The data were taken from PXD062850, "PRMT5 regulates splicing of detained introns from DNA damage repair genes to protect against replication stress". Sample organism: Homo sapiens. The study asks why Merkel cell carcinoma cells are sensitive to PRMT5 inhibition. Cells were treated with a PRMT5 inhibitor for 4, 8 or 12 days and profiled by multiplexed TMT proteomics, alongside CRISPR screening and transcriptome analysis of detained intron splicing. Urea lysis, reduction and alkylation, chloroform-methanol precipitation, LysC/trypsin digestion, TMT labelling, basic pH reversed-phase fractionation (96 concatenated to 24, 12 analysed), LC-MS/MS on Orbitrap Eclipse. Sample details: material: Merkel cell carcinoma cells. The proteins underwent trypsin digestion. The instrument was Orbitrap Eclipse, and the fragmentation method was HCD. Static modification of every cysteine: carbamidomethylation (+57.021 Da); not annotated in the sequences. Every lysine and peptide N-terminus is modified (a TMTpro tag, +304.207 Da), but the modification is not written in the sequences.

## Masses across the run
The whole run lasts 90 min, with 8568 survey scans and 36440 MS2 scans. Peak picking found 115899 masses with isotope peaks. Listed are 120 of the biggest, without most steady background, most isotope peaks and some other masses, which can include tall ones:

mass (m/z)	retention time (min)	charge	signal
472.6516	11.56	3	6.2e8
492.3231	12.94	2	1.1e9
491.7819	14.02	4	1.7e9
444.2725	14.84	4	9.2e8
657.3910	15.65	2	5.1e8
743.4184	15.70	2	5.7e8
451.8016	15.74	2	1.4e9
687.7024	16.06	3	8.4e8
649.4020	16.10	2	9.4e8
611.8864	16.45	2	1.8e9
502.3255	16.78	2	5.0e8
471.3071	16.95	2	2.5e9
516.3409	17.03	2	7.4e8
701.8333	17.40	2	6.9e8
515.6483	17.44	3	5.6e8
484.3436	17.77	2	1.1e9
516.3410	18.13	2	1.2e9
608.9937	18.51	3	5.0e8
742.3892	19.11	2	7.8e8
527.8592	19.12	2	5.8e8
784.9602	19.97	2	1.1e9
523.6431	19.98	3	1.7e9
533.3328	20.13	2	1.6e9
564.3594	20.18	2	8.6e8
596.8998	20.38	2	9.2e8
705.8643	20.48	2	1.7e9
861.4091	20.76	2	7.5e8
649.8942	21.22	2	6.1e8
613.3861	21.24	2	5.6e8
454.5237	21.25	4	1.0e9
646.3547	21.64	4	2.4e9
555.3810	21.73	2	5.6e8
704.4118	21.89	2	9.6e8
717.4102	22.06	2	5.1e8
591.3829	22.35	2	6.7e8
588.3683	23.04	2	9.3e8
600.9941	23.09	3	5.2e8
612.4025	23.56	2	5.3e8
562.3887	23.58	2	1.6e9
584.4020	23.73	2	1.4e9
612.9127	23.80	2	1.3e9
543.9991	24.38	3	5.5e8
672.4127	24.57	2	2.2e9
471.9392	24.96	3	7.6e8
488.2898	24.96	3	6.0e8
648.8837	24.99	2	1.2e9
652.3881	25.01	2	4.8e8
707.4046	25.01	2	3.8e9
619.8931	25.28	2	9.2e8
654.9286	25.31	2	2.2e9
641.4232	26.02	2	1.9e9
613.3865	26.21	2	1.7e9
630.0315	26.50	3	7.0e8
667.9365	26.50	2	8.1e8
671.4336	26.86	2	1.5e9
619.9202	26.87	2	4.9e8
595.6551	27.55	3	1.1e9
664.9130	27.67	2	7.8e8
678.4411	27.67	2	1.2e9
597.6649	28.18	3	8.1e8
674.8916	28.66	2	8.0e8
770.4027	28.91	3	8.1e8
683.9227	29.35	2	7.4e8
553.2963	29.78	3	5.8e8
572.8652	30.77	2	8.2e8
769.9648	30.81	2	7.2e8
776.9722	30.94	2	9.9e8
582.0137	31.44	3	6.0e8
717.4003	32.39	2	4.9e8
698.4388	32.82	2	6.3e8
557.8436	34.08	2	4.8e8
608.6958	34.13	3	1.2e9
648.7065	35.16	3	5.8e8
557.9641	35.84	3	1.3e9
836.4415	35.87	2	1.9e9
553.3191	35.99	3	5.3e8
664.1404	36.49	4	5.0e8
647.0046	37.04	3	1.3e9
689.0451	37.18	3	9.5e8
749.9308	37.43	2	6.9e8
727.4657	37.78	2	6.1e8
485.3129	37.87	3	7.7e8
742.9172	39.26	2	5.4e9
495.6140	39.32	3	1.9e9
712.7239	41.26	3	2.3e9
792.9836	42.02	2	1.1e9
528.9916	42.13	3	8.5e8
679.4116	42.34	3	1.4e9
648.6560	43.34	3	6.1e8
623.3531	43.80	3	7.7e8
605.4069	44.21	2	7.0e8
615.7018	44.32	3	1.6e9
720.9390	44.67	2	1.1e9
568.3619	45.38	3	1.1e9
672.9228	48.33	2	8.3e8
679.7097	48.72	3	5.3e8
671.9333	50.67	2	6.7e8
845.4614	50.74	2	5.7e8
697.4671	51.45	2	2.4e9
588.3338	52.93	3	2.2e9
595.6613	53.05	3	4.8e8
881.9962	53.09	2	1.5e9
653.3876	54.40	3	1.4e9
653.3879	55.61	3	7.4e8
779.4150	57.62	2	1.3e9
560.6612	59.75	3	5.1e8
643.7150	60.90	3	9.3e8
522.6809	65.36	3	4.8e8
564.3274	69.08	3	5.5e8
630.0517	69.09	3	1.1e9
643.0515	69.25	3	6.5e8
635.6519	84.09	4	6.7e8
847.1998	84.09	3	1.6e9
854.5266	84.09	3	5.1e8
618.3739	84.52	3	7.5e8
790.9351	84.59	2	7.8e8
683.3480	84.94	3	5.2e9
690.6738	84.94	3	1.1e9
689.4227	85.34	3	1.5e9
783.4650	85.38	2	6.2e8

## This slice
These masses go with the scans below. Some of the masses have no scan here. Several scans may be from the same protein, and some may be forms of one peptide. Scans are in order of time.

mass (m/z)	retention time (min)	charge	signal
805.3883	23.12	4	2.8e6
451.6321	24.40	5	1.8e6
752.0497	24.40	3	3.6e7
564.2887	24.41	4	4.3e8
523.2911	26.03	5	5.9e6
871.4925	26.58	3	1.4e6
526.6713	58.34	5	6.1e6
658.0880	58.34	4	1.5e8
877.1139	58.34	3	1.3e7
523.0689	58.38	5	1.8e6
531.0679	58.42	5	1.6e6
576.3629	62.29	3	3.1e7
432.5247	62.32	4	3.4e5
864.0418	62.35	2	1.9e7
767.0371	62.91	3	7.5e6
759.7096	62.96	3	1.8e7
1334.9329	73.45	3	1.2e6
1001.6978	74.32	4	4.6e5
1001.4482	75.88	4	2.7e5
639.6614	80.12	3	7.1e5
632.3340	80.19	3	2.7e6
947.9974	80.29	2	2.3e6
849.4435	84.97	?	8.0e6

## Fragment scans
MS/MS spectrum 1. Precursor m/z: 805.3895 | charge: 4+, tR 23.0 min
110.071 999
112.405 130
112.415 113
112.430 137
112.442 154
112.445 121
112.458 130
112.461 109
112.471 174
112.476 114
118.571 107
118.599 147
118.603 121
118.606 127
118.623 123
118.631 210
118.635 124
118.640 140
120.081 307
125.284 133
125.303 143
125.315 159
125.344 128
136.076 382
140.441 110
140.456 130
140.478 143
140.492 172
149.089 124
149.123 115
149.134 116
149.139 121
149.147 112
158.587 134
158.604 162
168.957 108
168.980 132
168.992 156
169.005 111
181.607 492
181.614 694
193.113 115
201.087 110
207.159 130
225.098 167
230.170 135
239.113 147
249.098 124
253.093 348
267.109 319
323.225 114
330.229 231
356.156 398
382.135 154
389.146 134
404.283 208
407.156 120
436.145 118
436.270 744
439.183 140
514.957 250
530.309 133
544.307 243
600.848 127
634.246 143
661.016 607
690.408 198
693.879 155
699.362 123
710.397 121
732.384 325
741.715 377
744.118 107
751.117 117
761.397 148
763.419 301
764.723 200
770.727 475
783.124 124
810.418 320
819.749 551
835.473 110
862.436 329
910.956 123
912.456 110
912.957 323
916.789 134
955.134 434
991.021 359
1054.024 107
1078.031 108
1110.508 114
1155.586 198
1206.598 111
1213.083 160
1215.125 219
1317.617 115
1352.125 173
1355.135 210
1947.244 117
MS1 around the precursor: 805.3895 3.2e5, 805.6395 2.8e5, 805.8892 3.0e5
Call: VVRPDSELGERPPEDNQSFQYDHEA
Estimated confidence: almost certain, 99%
Identified fragments: 356.156 y3; 634.246 y5; 404.283 b1; 330.229 b3++; 436.270 b5++; 544.307 b7++; 600.848 b8++; 693.879 b10++; 514.957 b11+++; 991.021 b15++; 661.016 b15+++; 741.715 b17+++; 1155.586 b18++; 770.727 b18+++; 819.749 b19+++; 862.436 b20+++; 916.789 b21+++; 955.134 b22+++; 201.087 y2-H2O; 763.419 b11-NH3++; 382.135 internal DHE; 407.156 internal QYD; 439.183 internal PPED; 110.071 imm(H); 120.081 imm(F); 136.076 imm(Y)

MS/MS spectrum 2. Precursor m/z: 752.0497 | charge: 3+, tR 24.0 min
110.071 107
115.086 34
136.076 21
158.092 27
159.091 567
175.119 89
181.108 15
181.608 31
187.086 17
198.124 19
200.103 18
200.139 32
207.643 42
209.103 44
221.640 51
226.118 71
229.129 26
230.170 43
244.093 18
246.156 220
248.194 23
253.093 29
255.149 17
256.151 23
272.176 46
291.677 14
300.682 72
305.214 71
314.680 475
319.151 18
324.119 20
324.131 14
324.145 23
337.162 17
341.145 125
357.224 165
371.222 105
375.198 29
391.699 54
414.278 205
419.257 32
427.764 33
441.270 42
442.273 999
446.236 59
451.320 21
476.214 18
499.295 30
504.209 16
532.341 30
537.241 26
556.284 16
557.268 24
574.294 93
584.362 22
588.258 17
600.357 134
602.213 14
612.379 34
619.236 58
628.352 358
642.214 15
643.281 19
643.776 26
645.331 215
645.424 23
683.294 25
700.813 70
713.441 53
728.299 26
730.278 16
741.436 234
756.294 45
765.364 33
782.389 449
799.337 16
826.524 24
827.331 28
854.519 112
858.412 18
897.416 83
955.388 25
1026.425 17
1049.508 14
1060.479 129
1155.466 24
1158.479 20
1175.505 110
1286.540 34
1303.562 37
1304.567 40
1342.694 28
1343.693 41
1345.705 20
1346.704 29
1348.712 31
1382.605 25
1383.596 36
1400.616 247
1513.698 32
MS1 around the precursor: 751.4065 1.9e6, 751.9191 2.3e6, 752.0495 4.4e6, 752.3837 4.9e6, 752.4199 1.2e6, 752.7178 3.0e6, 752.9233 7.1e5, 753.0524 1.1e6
Call: HWILPQDYDHAQAEAR
Estimated confidence: almost certain, 99%
Identified fragments: 175.119 y1; 246.156 y2; 375.198 y3; 446.236 y4; 574.294 y5; 645.331 y6; 782.389 y7; 391.699 y7++; 897.416 y8; 1060.479 y9; 1175.505 y10; 588.258 y10++; 1303.562 y11; 1400.616 y12; 700.813 y12++; 1513.698 y13; 442.273 b1; 221.640 b1++; 628.352 b2; 314.680 b2++; 741.436 b3; 371.222 b3++; 854.519 b4; 427.764 b4++; 158.092 y1-NH3; 229.129 y2-NH3; 556.284 y5-H2O; 557.268 y5-NH3; 765.364 y7-NH3; 1158.479 y10-NH3; 1286.540 y11-NH3; 643.281 y11-H2O++; 643.776 y11-NH3++; 1382.605 y12-H2O; 1383.596 y12-NH3; 414.278 a1; 600.357 a2; 713.441 a3; 826.524 a4; 181.108 internal HA-CO; 198.124 internal PQ-CO; 200.103 internal AQ; 209.103 internal HA; 226.118 internal PQ; 244.093 internal QD; 253.093 internal DH; 324.131 internal DHA; 337.162 internal HAQ; 341.145 internal PQD; 504.209 internal PQDY; 619.236 internal PQDYD; 756.294 internal PQDYDH; 110.071 imm(H); 136.076 imm(Y); 159.091 imm(W); 305.214 tag ion; 1304.567 y11 isotope

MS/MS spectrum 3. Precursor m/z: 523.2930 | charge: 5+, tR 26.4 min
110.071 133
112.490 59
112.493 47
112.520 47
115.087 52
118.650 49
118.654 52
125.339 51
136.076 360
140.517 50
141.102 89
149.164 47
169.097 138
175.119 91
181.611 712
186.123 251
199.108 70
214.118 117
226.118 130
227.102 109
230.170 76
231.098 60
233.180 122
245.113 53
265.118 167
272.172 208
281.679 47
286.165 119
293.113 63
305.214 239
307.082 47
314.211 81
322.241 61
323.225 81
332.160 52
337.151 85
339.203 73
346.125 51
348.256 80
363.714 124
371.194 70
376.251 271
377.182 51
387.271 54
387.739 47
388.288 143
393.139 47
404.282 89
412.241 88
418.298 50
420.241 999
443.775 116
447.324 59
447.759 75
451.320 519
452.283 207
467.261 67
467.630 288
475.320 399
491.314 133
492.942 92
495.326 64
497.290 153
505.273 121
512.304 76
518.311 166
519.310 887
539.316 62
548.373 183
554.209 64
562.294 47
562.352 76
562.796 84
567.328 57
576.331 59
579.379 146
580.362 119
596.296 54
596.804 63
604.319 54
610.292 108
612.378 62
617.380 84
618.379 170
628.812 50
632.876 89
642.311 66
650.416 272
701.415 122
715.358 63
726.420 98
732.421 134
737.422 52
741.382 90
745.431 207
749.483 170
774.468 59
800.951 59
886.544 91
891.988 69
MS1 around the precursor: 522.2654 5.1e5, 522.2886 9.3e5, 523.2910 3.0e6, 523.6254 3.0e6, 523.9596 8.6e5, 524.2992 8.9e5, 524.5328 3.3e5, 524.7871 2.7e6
Call: DVVNVYEPQLQHHVAQK
Estimated confidence: almost certain, 99%
Identified fragments: 451.320 y1; 579.379 y2; 650.416 y3; 749.483 y4; 886.544 y5; 443.775 y5++; 512.304 y6++; 576.331 y7++; 632.876 y8++; 745.431 y10++; 497.290 y10+++; 420.241 b1; 519.310 b2; 618.379 b3; 732.421 b4; 562.352 y2-NH3; 281.679 y2-NH3++; 800.951 y11-H2O++; 491.314 a2; 339.203 internal PQL; 377.182 internal NVY; 467.261 internal PQLQ; 604.319 internal PQLQH; 741.382 internal PQLQHH; 110.071 imm(H); 136.076 imm(Y); 305.214 tag ion

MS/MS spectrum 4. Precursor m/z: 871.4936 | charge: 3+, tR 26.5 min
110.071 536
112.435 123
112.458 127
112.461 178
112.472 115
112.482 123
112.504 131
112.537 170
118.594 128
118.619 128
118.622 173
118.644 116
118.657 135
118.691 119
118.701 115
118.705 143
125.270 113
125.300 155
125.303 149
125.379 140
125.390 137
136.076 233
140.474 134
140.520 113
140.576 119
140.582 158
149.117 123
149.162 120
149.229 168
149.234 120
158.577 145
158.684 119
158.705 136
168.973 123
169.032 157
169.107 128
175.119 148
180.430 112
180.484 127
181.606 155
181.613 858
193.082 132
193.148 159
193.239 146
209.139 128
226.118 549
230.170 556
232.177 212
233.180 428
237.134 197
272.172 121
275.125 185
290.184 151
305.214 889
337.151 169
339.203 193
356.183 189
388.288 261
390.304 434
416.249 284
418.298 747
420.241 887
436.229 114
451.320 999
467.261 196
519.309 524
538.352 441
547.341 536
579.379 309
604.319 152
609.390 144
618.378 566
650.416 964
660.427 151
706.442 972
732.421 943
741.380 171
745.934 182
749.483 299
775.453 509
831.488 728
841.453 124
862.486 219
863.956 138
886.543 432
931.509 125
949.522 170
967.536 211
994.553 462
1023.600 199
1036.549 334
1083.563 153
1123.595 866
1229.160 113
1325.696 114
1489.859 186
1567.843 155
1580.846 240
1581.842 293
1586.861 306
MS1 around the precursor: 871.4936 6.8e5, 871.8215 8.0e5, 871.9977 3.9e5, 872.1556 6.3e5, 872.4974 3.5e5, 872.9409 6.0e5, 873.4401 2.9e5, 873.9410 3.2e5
Same neutral mass as scan 3, at another charge and at about the same time. The peaks in common include scan 3's b2, b3, b4, y1, y2, y3, y4 and y5.
Call: DVVNVYEPQLQHHVAQK
Estimated confidence: highly likely, 90%
Identified fragments: 451.320 y1; 579.379 y2; 650.416 y3; 749.483 y4; 886.543 y5; 1023.600 y6; 1489.859 y10; 420.241 b1; 519.309 b2; 618.378 b3; 732.421 b4; 831.488 b5; 994.553 b6; 1123.595 b7; 863.956 b12++; 339.203 internal PQL; 436.229 internal HVAQ; 467.261 internal PQLQ; 604.319 internal PQLQH; 741.380 internal PQLQHH; 110.071 imm(H); 136.076 imm(Y); 305.214 tag ion
Probable co-eluting peptide: IELDSSSPASK, charge 2, m/z 871.49; its peaks: 538.352 y2; 547.341 b2; 609.390 y3; 660.427 b3; 706.442 y4; 775.453 b4; 862.486 b5; 949.522 b6; 967.536 y7; 1036.549 b7

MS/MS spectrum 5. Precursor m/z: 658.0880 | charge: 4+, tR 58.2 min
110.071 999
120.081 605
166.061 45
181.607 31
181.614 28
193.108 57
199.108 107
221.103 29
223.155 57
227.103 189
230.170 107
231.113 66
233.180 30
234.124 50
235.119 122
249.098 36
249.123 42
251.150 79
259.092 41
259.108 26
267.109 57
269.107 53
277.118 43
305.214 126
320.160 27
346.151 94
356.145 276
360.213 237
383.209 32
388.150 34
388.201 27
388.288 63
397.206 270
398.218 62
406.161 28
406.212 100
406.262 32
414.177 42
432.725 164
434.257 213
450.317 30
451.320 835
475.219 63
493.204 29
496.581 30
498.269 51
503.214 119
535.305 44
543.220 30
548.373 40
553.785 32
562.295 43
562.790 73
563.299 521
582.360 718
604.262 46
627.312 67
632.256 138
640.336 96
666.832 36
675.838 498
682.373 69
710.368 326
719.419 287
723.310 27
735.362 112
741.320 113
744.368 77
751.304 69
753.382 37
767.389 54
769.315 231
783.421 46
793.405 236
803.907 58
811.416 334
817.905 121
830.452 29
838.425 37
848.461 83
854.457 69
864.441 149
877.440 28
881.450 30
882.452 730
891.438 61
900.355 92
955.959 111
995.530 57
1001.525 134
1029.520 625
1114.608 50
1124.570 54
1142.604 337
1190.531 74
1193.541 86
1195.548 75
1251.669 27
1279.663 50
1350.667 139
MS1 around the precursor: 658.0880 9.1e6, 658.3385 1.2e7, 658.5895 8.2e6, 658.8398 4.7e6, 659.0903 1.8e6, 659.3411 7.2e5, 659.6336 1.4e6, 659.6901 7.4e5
Call: EEFTAFLHPEEFEHMK
Estimated confidence: almost certain, 99%
Identified fragments: 451.320 y1; 582.360 y2; 719.419 y3; 360.213 y3++; 848.461 y4; 995.530 y5; 498.269 y5++; 1124.570 y6; 562.790 y6++; 627.312 y7++; 1350.667 y8; 675.838 y8++; 744.368 y9++; 496.581 y9+++; 434.257 b1; 563.299 b2; 710.368 b3; 811.416 b4; 882.452 b5; 1029.520 b6; 1142.604 b7; 1279.663 b8; 640.336 b8++; 753.382 b10++; 817.905 b11++; 891.438 b12++; 955.959 b13++; 830.452 y4-H2O; 553.785 y6-H2O++; 666.832 y8-H2O++; 735.362 y9-H2O++; 793.405 b4-H2O; 864.441 b5-H2O; 406.262 a1; 535.305 a2; 682.373 a3; 783.421 a4; 854.457 a5; 1001.525 a6; 1114.608 a7; 1251.669 a8; 199.108 internal PE-CO; 223.155 internal LH-CO; 227.103 internal PE; 231.113 internal FT-H2O; 235.119 internal HP; 249.098 internal EH-H2O; 249.123 internal FT; 251.150 internal LH; 259.092 internal EE; 259.108 internal EF-H2O; 267.109 internal EH; 269.107 internal HM; 277.118 internal EF; 320.160 internal FTA; 356.145 internal PEE; 388.150 internal EEF-H2O; 398.218 internal FLH; 406.161 internal EEF; 414.177 internal FEH; 493.204 internal HPEE; 503.214 internal PEEF; 543.220 internal EFEH; 632.256 internal PEEFE; 769.315 internal PEEFEH; 110.071 imm(H); 120.081 imm(F); 305.214 tag ion

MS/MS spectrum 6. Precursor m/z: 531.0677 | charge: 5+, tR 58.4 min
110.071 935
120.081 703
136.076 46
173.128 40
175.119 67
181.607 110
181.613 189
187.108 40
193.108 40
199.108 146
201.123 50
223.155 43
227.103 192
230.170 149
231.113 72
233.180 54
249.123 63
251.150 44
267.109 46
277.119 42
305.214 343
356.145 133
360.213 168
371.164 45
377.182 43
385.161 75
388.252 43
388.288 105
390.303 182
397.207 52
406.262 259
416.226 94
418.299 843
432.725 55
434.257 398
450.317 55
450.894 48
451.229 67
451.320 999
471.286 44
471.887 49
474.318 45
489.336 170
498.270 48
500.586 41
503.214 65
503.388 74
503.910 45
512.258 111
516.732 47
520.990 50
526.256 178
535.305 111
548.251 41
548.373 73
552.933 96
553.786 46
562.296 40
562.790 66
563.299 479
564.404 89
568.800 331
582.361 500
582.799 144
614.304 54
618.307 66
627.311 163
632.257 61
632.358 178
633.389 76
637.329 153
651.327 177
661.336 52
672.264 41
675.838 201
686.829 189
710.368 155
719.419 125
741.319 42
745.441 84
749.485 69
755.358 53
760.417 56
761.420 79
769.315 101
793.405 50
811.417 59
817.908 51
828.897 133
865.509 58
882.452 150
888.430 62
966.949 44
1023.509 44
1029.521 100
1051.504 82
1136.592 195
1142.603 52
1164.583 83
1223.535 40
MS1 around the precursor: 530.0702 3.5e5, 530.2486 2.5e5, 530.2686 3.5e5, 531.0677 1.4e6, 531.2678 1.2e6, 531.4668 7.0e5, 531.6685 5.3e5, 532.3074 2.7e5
Call: no peptide assigned

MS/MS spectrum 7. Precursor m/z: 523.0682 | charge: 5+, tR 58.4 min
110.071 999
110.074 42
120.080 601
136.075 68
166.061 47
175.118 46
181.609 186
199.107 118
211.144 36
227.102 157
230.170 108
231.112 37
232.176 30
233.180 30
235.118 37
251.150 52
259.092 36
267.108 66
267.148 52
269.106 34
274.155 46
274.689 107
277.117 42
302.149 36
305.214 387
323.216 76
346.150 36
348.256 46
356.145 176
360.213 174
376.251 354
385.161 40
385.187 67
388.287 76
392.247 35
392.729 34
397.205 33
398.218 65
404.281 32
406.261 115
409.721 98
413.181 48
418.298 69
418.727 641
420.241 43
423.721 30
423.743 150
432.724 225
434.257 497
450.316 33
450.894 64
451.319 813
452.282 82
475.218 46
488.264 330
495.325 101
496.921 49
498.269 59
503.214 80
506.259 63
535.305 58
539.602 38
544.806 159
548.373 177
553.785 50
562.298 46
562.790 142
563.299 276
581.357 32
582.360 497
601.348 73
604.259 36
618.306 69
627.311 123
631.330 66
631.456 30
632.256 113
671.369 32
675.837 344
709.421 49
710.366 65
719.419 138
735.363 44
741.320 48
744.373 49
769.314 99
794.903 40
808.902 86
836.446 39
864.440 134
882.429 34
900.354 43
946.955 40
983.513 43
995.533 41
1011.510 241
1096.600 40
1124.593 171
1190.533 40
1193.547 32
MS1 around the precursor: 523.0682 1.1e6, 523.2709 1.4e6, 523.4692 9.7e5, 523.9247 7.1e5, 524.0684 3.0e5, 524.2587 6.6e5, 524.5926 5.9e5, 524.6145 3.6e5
Against scan 5, the neutral mass is about 18.02 Da lighter. The peaks in common include that scan's y2, y3, y3++, y5, y5++, y6++, y7++ and y8++. Shifted by that mass, divided by the ion's charge: that scan's b5 to 864.440, b6 to 1011.510, b7 to 1124.593, b8++ to 631.330, b10++ to 744.373.
Call: EEFT[-18.0106]AFLHPEEFEHMK
Estimated confidence: highly likely, 90%
Identified fragments: 451.319 y1; 582.360 y2; 719.419 y3; 360.213 y3++; 995.533 y5; 498.269 y5++; 562.790 y6++; 627.311 y7++; 675.837 y8++; 450.894 y8+++; 434.257 b1; 563.299 b2; 710.366 b3; 864.440 b5; 1011.510 b6; 1124.593 b7; 631.330 b8++; 744.373 b10++; 808.902 b11++; 882.429 b12++; 946.955 b13++; 553.785 y6-H2O++; 618.306 y7-H2O++; 406.261 a1; 535.305 a2; 836.446 a5; 983.513 a6; 1096.600 a7; 199.107 internal PE-CO; 227.102 internal PE; 231.112 internal FT[-18.0106]; 235.118 internal HP; 251.150 internal LH; 259.092 internal EE; 267.108 internal EH; 269.106 internal HM; 277.117 internal EF; 302.149 internal FT[-18.0106]A; 356.145 internal PEE; 398.218 internal FLH; 503.214 internal PEEF; 632.256 internal PEEFE; 769.314 internal PEEFEH; 110.071 imm(H); 120.080 imm(F); 305.214 tag ion

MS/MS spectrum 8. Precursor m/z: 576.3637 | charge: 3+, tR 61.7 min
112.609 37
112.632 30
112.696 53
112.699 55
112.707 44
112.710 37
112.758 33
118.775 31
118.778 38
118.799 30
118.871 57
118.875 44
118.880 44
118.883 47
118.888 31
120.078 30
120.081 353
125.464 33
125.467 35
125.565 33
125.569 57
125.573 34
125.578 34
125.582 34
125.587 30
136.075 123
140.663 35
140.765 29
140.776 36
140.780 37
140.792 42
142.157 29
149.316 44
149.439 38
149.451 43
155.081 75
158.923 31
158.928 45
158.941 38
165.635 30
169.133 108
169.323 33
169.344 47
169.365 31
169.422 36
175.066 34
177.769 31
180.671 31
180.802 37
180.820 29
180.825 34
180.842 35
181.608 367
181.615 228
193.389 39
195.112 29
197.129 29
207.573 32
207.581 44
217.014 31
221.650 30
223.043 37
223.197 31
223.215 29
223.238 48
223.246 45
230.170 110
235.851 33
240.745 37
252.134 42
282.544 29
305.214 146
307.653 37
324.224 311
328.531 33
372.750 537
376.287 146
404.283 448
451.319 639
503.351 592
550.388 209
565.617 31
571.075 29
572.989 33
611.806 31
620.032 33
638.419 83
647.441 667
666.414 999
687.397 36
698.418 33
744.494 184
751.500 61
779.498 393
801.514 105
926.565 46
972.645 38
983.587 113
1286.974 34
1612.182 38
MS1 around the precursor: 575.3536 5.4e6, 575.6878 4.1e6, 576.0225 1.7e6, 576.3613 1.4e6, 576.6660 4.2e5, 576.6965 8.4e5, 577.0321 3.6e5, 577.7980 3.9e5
Call: VVYIFGPPVK
Estimated confidence: almost certain, 99%
Identified fragments: 451.319 y1; 550.388 y2; 647.441 y3; 324.224 y3++; 744.494 y4; 372.750 y4++; 801.514 y5; 404.283 b1; 503.351 b2; 666.414 b3; 779.498 b4; 926.565 b5; 983.587 b6; 376.287 a1; 638.419 a3; 751.500 a4; 155.081 internal GP; 169.133 internal PV-CO; 195.112 internal PP; 197.129 internal PV; 252.134 internal GPP; 120.081 imm(F); 136.075 imm(Y); 305.214 tag ion

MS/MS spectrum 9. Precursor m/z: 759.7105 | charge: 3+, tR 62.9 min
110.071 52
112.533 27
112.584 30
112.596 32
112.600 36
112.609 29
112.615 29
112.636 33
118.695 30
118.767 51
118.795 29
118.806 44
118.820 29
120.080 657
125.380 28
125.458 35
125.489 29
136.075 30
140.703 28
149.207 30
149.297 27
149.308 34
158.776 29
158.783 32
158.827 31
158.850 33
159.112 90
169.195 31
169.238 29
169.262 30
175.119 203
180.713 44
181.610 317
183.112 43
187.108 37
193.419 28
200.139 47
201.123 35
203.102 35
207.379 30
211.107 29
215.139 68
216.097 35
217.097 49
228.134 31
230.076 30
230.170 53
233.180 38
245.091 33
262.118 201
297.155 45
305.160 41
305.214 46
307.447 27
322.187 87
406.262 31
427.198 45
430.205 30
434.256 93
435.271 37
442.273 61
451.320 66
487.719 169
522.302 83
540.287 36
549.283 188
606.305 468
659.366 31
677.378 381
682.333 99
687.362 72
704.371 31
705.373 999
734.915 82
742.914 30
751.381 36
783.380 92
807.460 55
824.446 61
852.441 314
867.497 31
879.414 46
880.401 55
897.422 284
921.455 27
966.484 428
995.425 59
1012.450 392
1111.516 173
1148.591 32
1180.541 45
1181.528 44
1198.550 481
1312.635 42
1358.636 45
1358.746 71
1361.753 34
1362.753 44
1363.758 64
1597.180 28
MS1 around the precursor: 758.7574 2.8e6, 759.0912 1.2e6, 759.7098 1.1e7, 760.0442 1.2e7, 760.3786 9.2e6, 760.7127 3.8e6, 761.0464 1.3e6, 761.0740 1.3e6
Call: EDGVFNISVDNTCSLFR
Estimated confidence: almost certain, 99%
Identified fragments: 175.119 y1; 322.187 y2; 435.271 y3; 522.302 y4; 682.333 y5; 783.380 y6; 897.422 y7; 1012.450 y8; 1111.516 y9; 1198.550 y10; 434.256 b1; 549.283 b2; 606.305 b3; 705.373 b4; 852.441 b5; 966.484 b6; 305.160 y2-NH3; 879.414 y7-H2O; 880.401 y7-NH3; 995.425 y8-NH3; 1180.541 y10-H2O; 1181.528 y10-NH3; 687.362 b4-H2O; 1148.591 b8-H2O; 406.262 a1; 677.378 a4; 824.446 a5; 159.112 internal SV-CO; 183.112 internal IS-H2O; 187.108 internal SV; 200.139 internal NI-CO; 201.123 internal IS; 216.097 internal NT; 228.134 internal NI; 230.076 internal DN; 262.118 internal FN; 120.080 imm(F); 305.214 tag ion

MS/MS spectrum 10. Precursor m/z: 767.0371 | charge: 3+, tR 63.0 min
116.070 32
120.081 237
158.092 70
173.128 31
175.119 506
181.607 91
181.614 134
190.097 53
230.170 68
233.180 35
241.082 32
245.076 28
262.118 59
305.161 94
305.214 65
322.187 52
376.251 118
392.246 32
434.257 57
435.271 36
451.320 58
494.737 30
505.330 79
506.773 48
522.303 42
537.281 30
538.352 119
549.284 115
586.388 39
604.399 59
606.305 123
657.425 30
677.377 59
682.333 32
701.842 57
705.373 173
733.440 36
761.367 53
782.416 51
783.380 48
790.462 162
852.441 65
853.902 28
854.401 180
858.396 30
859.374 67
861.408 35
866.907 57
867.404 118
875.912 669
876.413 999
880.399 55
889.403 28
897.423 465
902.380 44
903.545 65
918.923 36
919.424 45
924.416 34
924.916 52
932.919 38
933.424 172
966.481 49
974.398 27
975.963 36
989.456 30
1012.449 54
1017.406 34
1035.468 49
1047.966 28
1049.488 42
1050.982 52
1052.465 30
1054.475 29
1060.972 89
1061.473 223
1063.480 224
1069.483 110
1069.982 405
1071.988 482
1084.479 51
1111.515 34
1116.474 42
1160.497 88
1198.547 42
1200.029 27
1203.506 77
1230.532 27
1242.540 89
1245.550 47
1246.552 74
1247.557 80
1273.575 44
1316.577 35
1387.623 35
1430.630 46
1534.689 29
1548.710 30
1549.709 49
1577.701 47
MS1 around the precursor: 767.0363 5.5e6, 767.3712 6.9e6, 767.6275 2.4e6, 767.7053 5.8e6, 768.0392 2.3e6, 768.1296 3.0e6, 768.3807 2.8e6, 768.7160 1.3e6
Call: no reliable match

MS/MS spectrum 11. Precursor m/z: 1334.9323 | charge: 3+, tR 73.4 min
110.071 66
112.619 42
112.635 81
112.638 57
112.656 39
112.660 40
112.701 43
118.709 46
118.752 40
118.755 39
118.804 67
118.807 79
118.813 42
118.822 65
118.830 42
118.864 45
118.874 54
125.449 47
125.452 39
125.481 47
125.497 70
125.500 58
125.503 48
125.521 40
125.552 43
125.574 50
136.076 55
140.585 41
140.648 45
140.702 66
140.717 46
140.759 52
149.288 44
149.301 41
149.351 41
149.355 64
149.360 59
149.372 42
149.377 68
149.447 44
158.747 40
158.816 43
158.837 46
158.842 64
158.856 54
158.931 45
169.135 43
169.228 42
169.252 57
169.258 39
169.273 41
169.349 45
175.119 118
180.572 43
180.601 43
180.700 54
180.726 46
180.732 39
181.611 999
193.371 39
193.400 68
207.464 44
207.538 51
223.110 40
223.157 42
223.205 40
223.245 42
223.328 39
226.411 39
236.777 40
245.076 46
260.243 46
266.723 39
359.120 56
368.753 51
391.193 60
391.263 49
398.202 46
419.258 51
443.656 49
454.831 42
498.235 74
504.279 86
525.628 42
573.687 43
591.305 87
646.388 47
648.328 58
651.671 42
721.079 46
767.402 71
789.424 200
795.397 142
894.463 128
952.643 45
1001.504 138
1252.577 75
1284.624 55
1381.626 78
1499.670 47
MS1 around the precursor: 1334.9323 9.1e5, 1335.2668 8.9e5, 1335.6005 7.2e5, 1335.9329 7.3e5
Call: NGDGFVDQDEYIADMFSHEENGPEPDWVLSER at M+1
Estimated confidence: highly likely, 85%
Runners-up: NGDGFVDQDEYIADMFSHEEN[+0.9840]GPEPDWVLSER - less likely, 5%
The 1 Da shift has two readings: isotope or deamidation.
Identified fragments, assuming the first: 175.119 y1; 391.193 y3; 504.279 y4; 789.424 y6; 1001.504 y8; 1284.624 y11; 419.258 b1; 591.305 b3; 648.328 b4; 795.397 b5; 894.463 b6; 1252.577 b9; 1381.626 b10; 391.263 a1; 767.402 a5; 359.120 internal DQD; 498.235 internal PDWV; 110.071 imm(H); 136.076 imm(Y)

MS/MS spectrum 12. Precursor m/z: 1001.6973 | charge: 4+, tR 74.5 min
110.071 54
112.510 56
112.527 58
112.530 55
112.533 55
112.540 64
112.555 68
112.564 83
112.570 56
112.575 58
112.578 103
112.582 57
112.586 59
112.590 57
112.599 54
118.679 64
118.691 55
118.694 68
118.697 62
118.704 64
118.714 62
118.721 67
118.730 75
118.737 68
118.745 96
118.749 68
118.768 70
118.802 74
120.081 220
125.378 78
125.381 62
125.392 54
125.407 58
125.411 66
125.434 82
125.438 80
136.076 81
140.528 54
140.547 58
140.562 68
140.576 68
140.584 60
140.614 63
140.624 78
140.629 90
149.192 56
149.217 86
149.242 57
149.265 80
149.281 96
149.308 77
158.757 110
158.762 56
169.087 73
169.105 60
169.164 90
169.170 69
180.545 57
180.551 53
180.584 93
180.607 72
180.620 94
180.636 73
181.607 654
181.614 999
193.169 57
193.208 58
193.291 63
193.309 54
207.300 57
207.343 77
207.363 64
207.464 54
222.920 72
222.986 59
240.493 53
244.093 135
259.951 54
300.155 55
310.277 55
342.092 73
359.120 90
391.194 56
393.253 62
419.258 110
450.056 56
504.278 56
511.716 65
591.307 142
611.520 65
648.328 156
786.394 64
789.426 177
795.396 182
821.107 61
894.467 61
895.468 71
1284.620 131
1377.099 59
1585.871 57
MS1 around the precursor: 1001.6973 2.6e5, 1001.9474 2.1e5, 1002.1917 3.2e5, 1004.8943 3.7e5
Call: NGDGFVDQDEYIADMFSHEEN[+0.9840]GPEPDWVLSER at M+1
Estimated confidence: highly likely, 85%
Identified fragments: 391.194 y3; 504.278 y4; 789.426 y6; 1284.620 y11; 419.258 b1; 591.307 b3; 648.328 b4; 795.396 b5; 894.467 b6; 110.071 imm(H); 120.081 imm(F); 136.076 imm(Y); 895.468 b6 isotope

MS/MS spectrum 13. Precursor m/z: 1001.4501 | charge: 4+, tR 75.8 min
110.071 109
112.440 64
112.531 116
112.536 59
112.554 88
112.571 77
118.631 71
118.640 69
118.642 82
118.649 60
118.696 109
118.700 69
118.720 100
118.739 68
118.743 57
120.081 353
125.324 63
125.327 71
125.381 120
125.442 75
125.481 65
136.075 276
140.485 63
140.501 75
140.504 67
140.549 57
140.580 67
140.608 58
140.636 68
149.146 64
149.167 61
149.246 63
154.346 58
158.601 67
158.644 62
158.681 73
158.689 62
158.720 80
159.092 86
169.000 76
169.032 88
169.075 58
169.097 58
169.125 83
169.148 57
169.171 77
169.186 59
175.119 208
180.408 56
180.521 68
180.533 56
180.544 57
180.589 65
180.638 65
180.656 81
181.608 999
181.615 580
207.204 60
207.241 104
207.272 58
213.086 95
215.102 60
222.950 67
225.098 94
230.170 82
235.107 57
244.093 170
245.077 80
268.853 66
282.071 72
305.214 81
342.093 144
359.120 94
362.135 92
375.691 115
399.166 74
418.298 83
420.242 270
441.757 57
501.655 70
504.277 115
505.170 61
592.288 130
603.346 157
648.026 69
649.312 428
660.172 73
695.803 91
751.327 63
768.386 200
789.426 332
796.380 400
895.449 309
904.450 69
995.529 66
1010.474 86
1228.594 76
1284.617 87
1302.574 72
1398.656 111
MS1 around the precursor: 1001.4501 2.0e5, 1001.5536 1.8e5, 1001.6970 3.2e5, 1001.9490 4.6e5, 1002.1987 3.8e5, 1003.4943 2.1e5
Call: N[+0.9840]GDGFVDQDEYIADMFSHEENGPEPDWVLSER
Estimated confidence: highly likely, 90%
Identified fragments: 175.119 y1; 504.277 y4; 603.346 y5; 789.426 y6; 904.450 y7; 1284.617 y11; 1398.656 y12; 420.242 b1; 592.288 b3; 649.312 b4; 796.380 b5; 895.449 b6; 1010.474 b7; 1302.574 y22-NH3++; 768.386 a5; 359.120 internal DQD; 399.166 internal PDW; 110.071 imm(H); 120.081 imm(F); 136.075 imm(Y); 159.092 imm(W); 305.214 tag ion

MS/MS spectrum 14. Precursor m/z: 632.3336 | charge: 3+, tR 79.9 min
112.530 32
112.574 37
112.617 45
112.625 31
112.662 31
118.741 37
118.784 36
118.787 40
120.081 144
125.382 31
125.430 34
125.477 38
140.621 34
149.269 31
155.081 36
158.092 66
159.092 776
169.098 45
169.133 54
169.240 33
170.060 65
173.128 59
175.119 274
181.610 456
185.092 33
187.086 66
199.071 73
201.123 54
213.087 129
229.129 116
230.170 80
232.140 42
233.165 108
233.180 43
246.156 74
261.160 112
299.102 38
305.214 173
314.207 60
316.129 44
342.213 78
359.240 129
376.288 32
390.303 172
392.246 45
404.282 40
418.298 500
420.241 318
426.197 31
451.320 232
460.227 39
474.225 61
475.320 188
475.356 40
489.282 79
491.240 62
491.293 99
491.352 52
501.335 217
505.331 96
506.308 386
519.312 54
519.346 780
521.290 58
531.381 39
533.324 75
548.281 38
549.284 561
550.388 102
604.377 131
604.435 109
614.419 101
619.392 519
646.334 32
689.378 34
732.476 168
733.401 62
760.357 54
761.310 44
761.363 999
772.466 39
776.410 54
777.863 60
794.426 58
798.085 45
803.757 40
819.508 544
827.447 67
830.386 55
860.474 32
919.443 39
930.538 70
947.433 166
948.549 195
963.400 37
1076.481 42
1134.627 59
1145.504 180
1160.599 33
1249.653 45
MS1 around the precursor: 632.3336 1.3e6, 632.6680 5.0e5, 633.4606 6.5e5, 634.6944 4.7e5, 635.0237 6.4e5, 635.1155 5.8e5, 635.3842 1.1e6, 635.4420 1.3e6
Call: DEPDWESLIFLAR
Estimated confidence: almost certain, 99%
Identified fragments: 175.119 y1; 246.156 y2; 359.240 y3; 506.308 y4; 619.392 y5; 732.476 y6; 819.508 y7; 948.549 y8; 1134.627 y9; 1249.653 y10; 420.241 b1; 549.284 b2; 646.334 b3; 761.363 b4; 947.433 b5; 1076.481 b6; 158.092 y1-NH3; 229.129 y2-NH3; 342.213 y3-NH3; 489.282 y4-NH3; 930.538 y8-H2O; 1145.504 b7-H2O; 392.246 a1; 521.290 a2; 919.443 a5; 173.128 internal SL-CO; 185.092 internal PD-CO; 201.123 internal SL; 213.087 internal PD; 233.165 internal IF-CO; 261.160 internal IF; 314.207 internal SLI; 316.129 internal WE; 120.081 imm(F); 159.092 imm(W); 305.214 tag ion

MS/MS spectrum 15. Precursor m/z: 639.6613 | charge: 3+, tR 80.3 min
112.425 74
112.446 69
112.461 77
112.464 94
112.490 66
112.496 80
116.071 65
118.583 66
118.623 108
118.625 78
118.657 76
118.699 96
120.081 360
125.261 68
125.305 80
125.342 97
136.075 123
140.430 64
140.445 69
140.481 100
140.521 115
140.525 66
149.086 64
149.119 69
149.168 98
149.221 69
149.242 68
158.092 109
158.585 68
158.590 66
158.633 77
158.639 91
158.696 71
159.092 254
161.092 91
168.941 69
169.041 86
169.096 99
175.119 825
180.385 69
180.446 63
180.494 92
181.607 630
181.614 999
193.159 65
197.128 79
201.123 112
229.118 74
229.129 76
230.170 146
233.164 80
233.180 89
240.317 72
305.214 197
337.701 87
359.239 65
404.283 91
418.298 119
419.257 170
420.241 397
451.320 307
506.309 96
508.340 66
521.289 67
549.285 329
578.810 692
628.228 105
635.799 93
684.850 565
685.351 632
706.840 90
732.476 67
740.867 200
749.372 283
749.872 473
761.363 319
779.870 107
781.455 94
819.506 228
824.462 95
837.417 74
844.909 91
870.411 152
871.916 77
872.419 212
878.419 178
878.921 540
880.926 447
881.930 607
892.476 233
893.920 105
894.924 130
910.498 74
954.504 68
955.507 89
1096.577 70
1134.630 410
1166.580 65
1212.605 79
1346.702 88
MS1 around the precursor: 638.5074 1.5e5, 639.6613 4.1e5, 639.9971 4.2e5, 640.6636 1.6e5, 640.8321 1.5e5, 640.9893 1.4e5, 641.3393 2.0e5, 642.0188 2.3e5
Relative to scan 14, the neutral mass is about 21.98 Da heavier. The peaks in common include scan 14's b1, b2, b4, y1, y3, y4, y6 and y7.
Call: DEPDWESLIFLAR + a sodium ion in place of a proton (+21.982 Da) (site open)
Estimated confidence: highly likely, 90%
Identified fragments: 175.119 y1; 359.239 y3; 506.309 y4; 732.476 y6; 819.506 y7; 578.810 y9++; 684.850 y11++; 749.372 y12++; 420.241 b1; 549.285 b2; 761.363 b4; 158.092 y1-NH3; 229.129 y2-NH3; 521.289 a2; 120.081 imm(F); 159.092 imm(W); 305.214 tag ion; 685.351 y11++ isotope; 749.872 y12++ isotope

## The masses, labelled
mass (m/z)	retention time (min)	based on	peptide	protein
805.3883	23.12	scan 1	VVRPDSELGERPPEDNQSFQYDHEA	RCN1
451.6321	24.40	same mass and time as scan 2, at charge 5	HWILPQDYDHAQAEAR	RCN1
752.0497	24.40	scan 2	HWILPQDYDHAQAEAR	RCN1
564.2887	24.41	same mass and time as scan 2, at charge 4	HWILPQDYDHAQAEAR	RCN1
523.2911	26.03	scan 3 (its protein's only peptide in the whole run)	DVVNVYEPQLQHHVAQK	UAP1 (rests on one peptide)
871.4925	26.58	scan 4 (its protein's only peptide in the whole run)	DVVNVYEPQLQHHVAQK	UAP1 (rests on one peptide)
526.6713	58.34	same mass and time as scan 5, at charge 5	EEFTAFLHPEEFEHMK	RCN1
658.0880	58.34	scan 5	EEFTAFLHPEEFEHMK	RCN1
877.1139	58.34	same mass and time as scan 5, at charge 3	EEFTAFLHPEEFEHMK	RCN1
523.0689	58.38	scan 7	EEFT[-18.0106]AFLHPEEFEHMK	RCN1
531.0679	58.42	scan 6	not assigned	-
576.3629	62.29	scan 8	VVYIFGPPVK	GMPS
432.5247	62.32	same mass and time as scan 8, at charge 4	VVYIFGPPVK	GMPS
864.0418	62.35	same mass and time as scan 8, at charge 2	VVYIFGPPVK	GMPS
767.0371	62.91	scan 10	not assigned	-
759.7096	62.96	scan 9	EDGVFNISVDNTCSLFR	GMPS
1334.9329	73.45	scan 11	NGDGFVDQDEYIADMFSHEENGPEPDWVLSER at M+1	RCN1
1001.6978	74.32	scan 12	NGDGFVDQDEYIADMFSHEEN[+0.9840]GPEPDWVLSER at M+1	RCN1
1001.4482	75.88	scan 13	N[+0.9840]GDGFVDQDEYIADMFSHEENGPEPDWVLSER	RCN1
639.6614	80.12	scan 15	DEPDWESLIFLAR and a sodium ion in place of a proton (+21.982 Da), position not fixed by the fragments	GMPS
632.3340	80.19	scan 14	DEPDWESLIFLAR	GMPS
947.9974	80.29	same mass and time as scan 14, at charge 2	DEPDWESLIFLAR	GMPS
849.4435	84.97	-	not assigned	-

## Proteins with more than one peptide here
- Scans 1, 2, 5, 7, 11, 12 and 13: 4 peptides of Reticulocalbin-1 (RCN1, Q15293). These scans cover residues 38-62, 189-204, 218-249 and 271-286 of its 331 residues.
- Scans 8, 9, 14 and 15: 3 peptides of GMP synthase [glutamine-hydrolyzing] (GMPS, P49915). These scans cover residues 125-141, 536-548 and 560-569 of its 693 residues.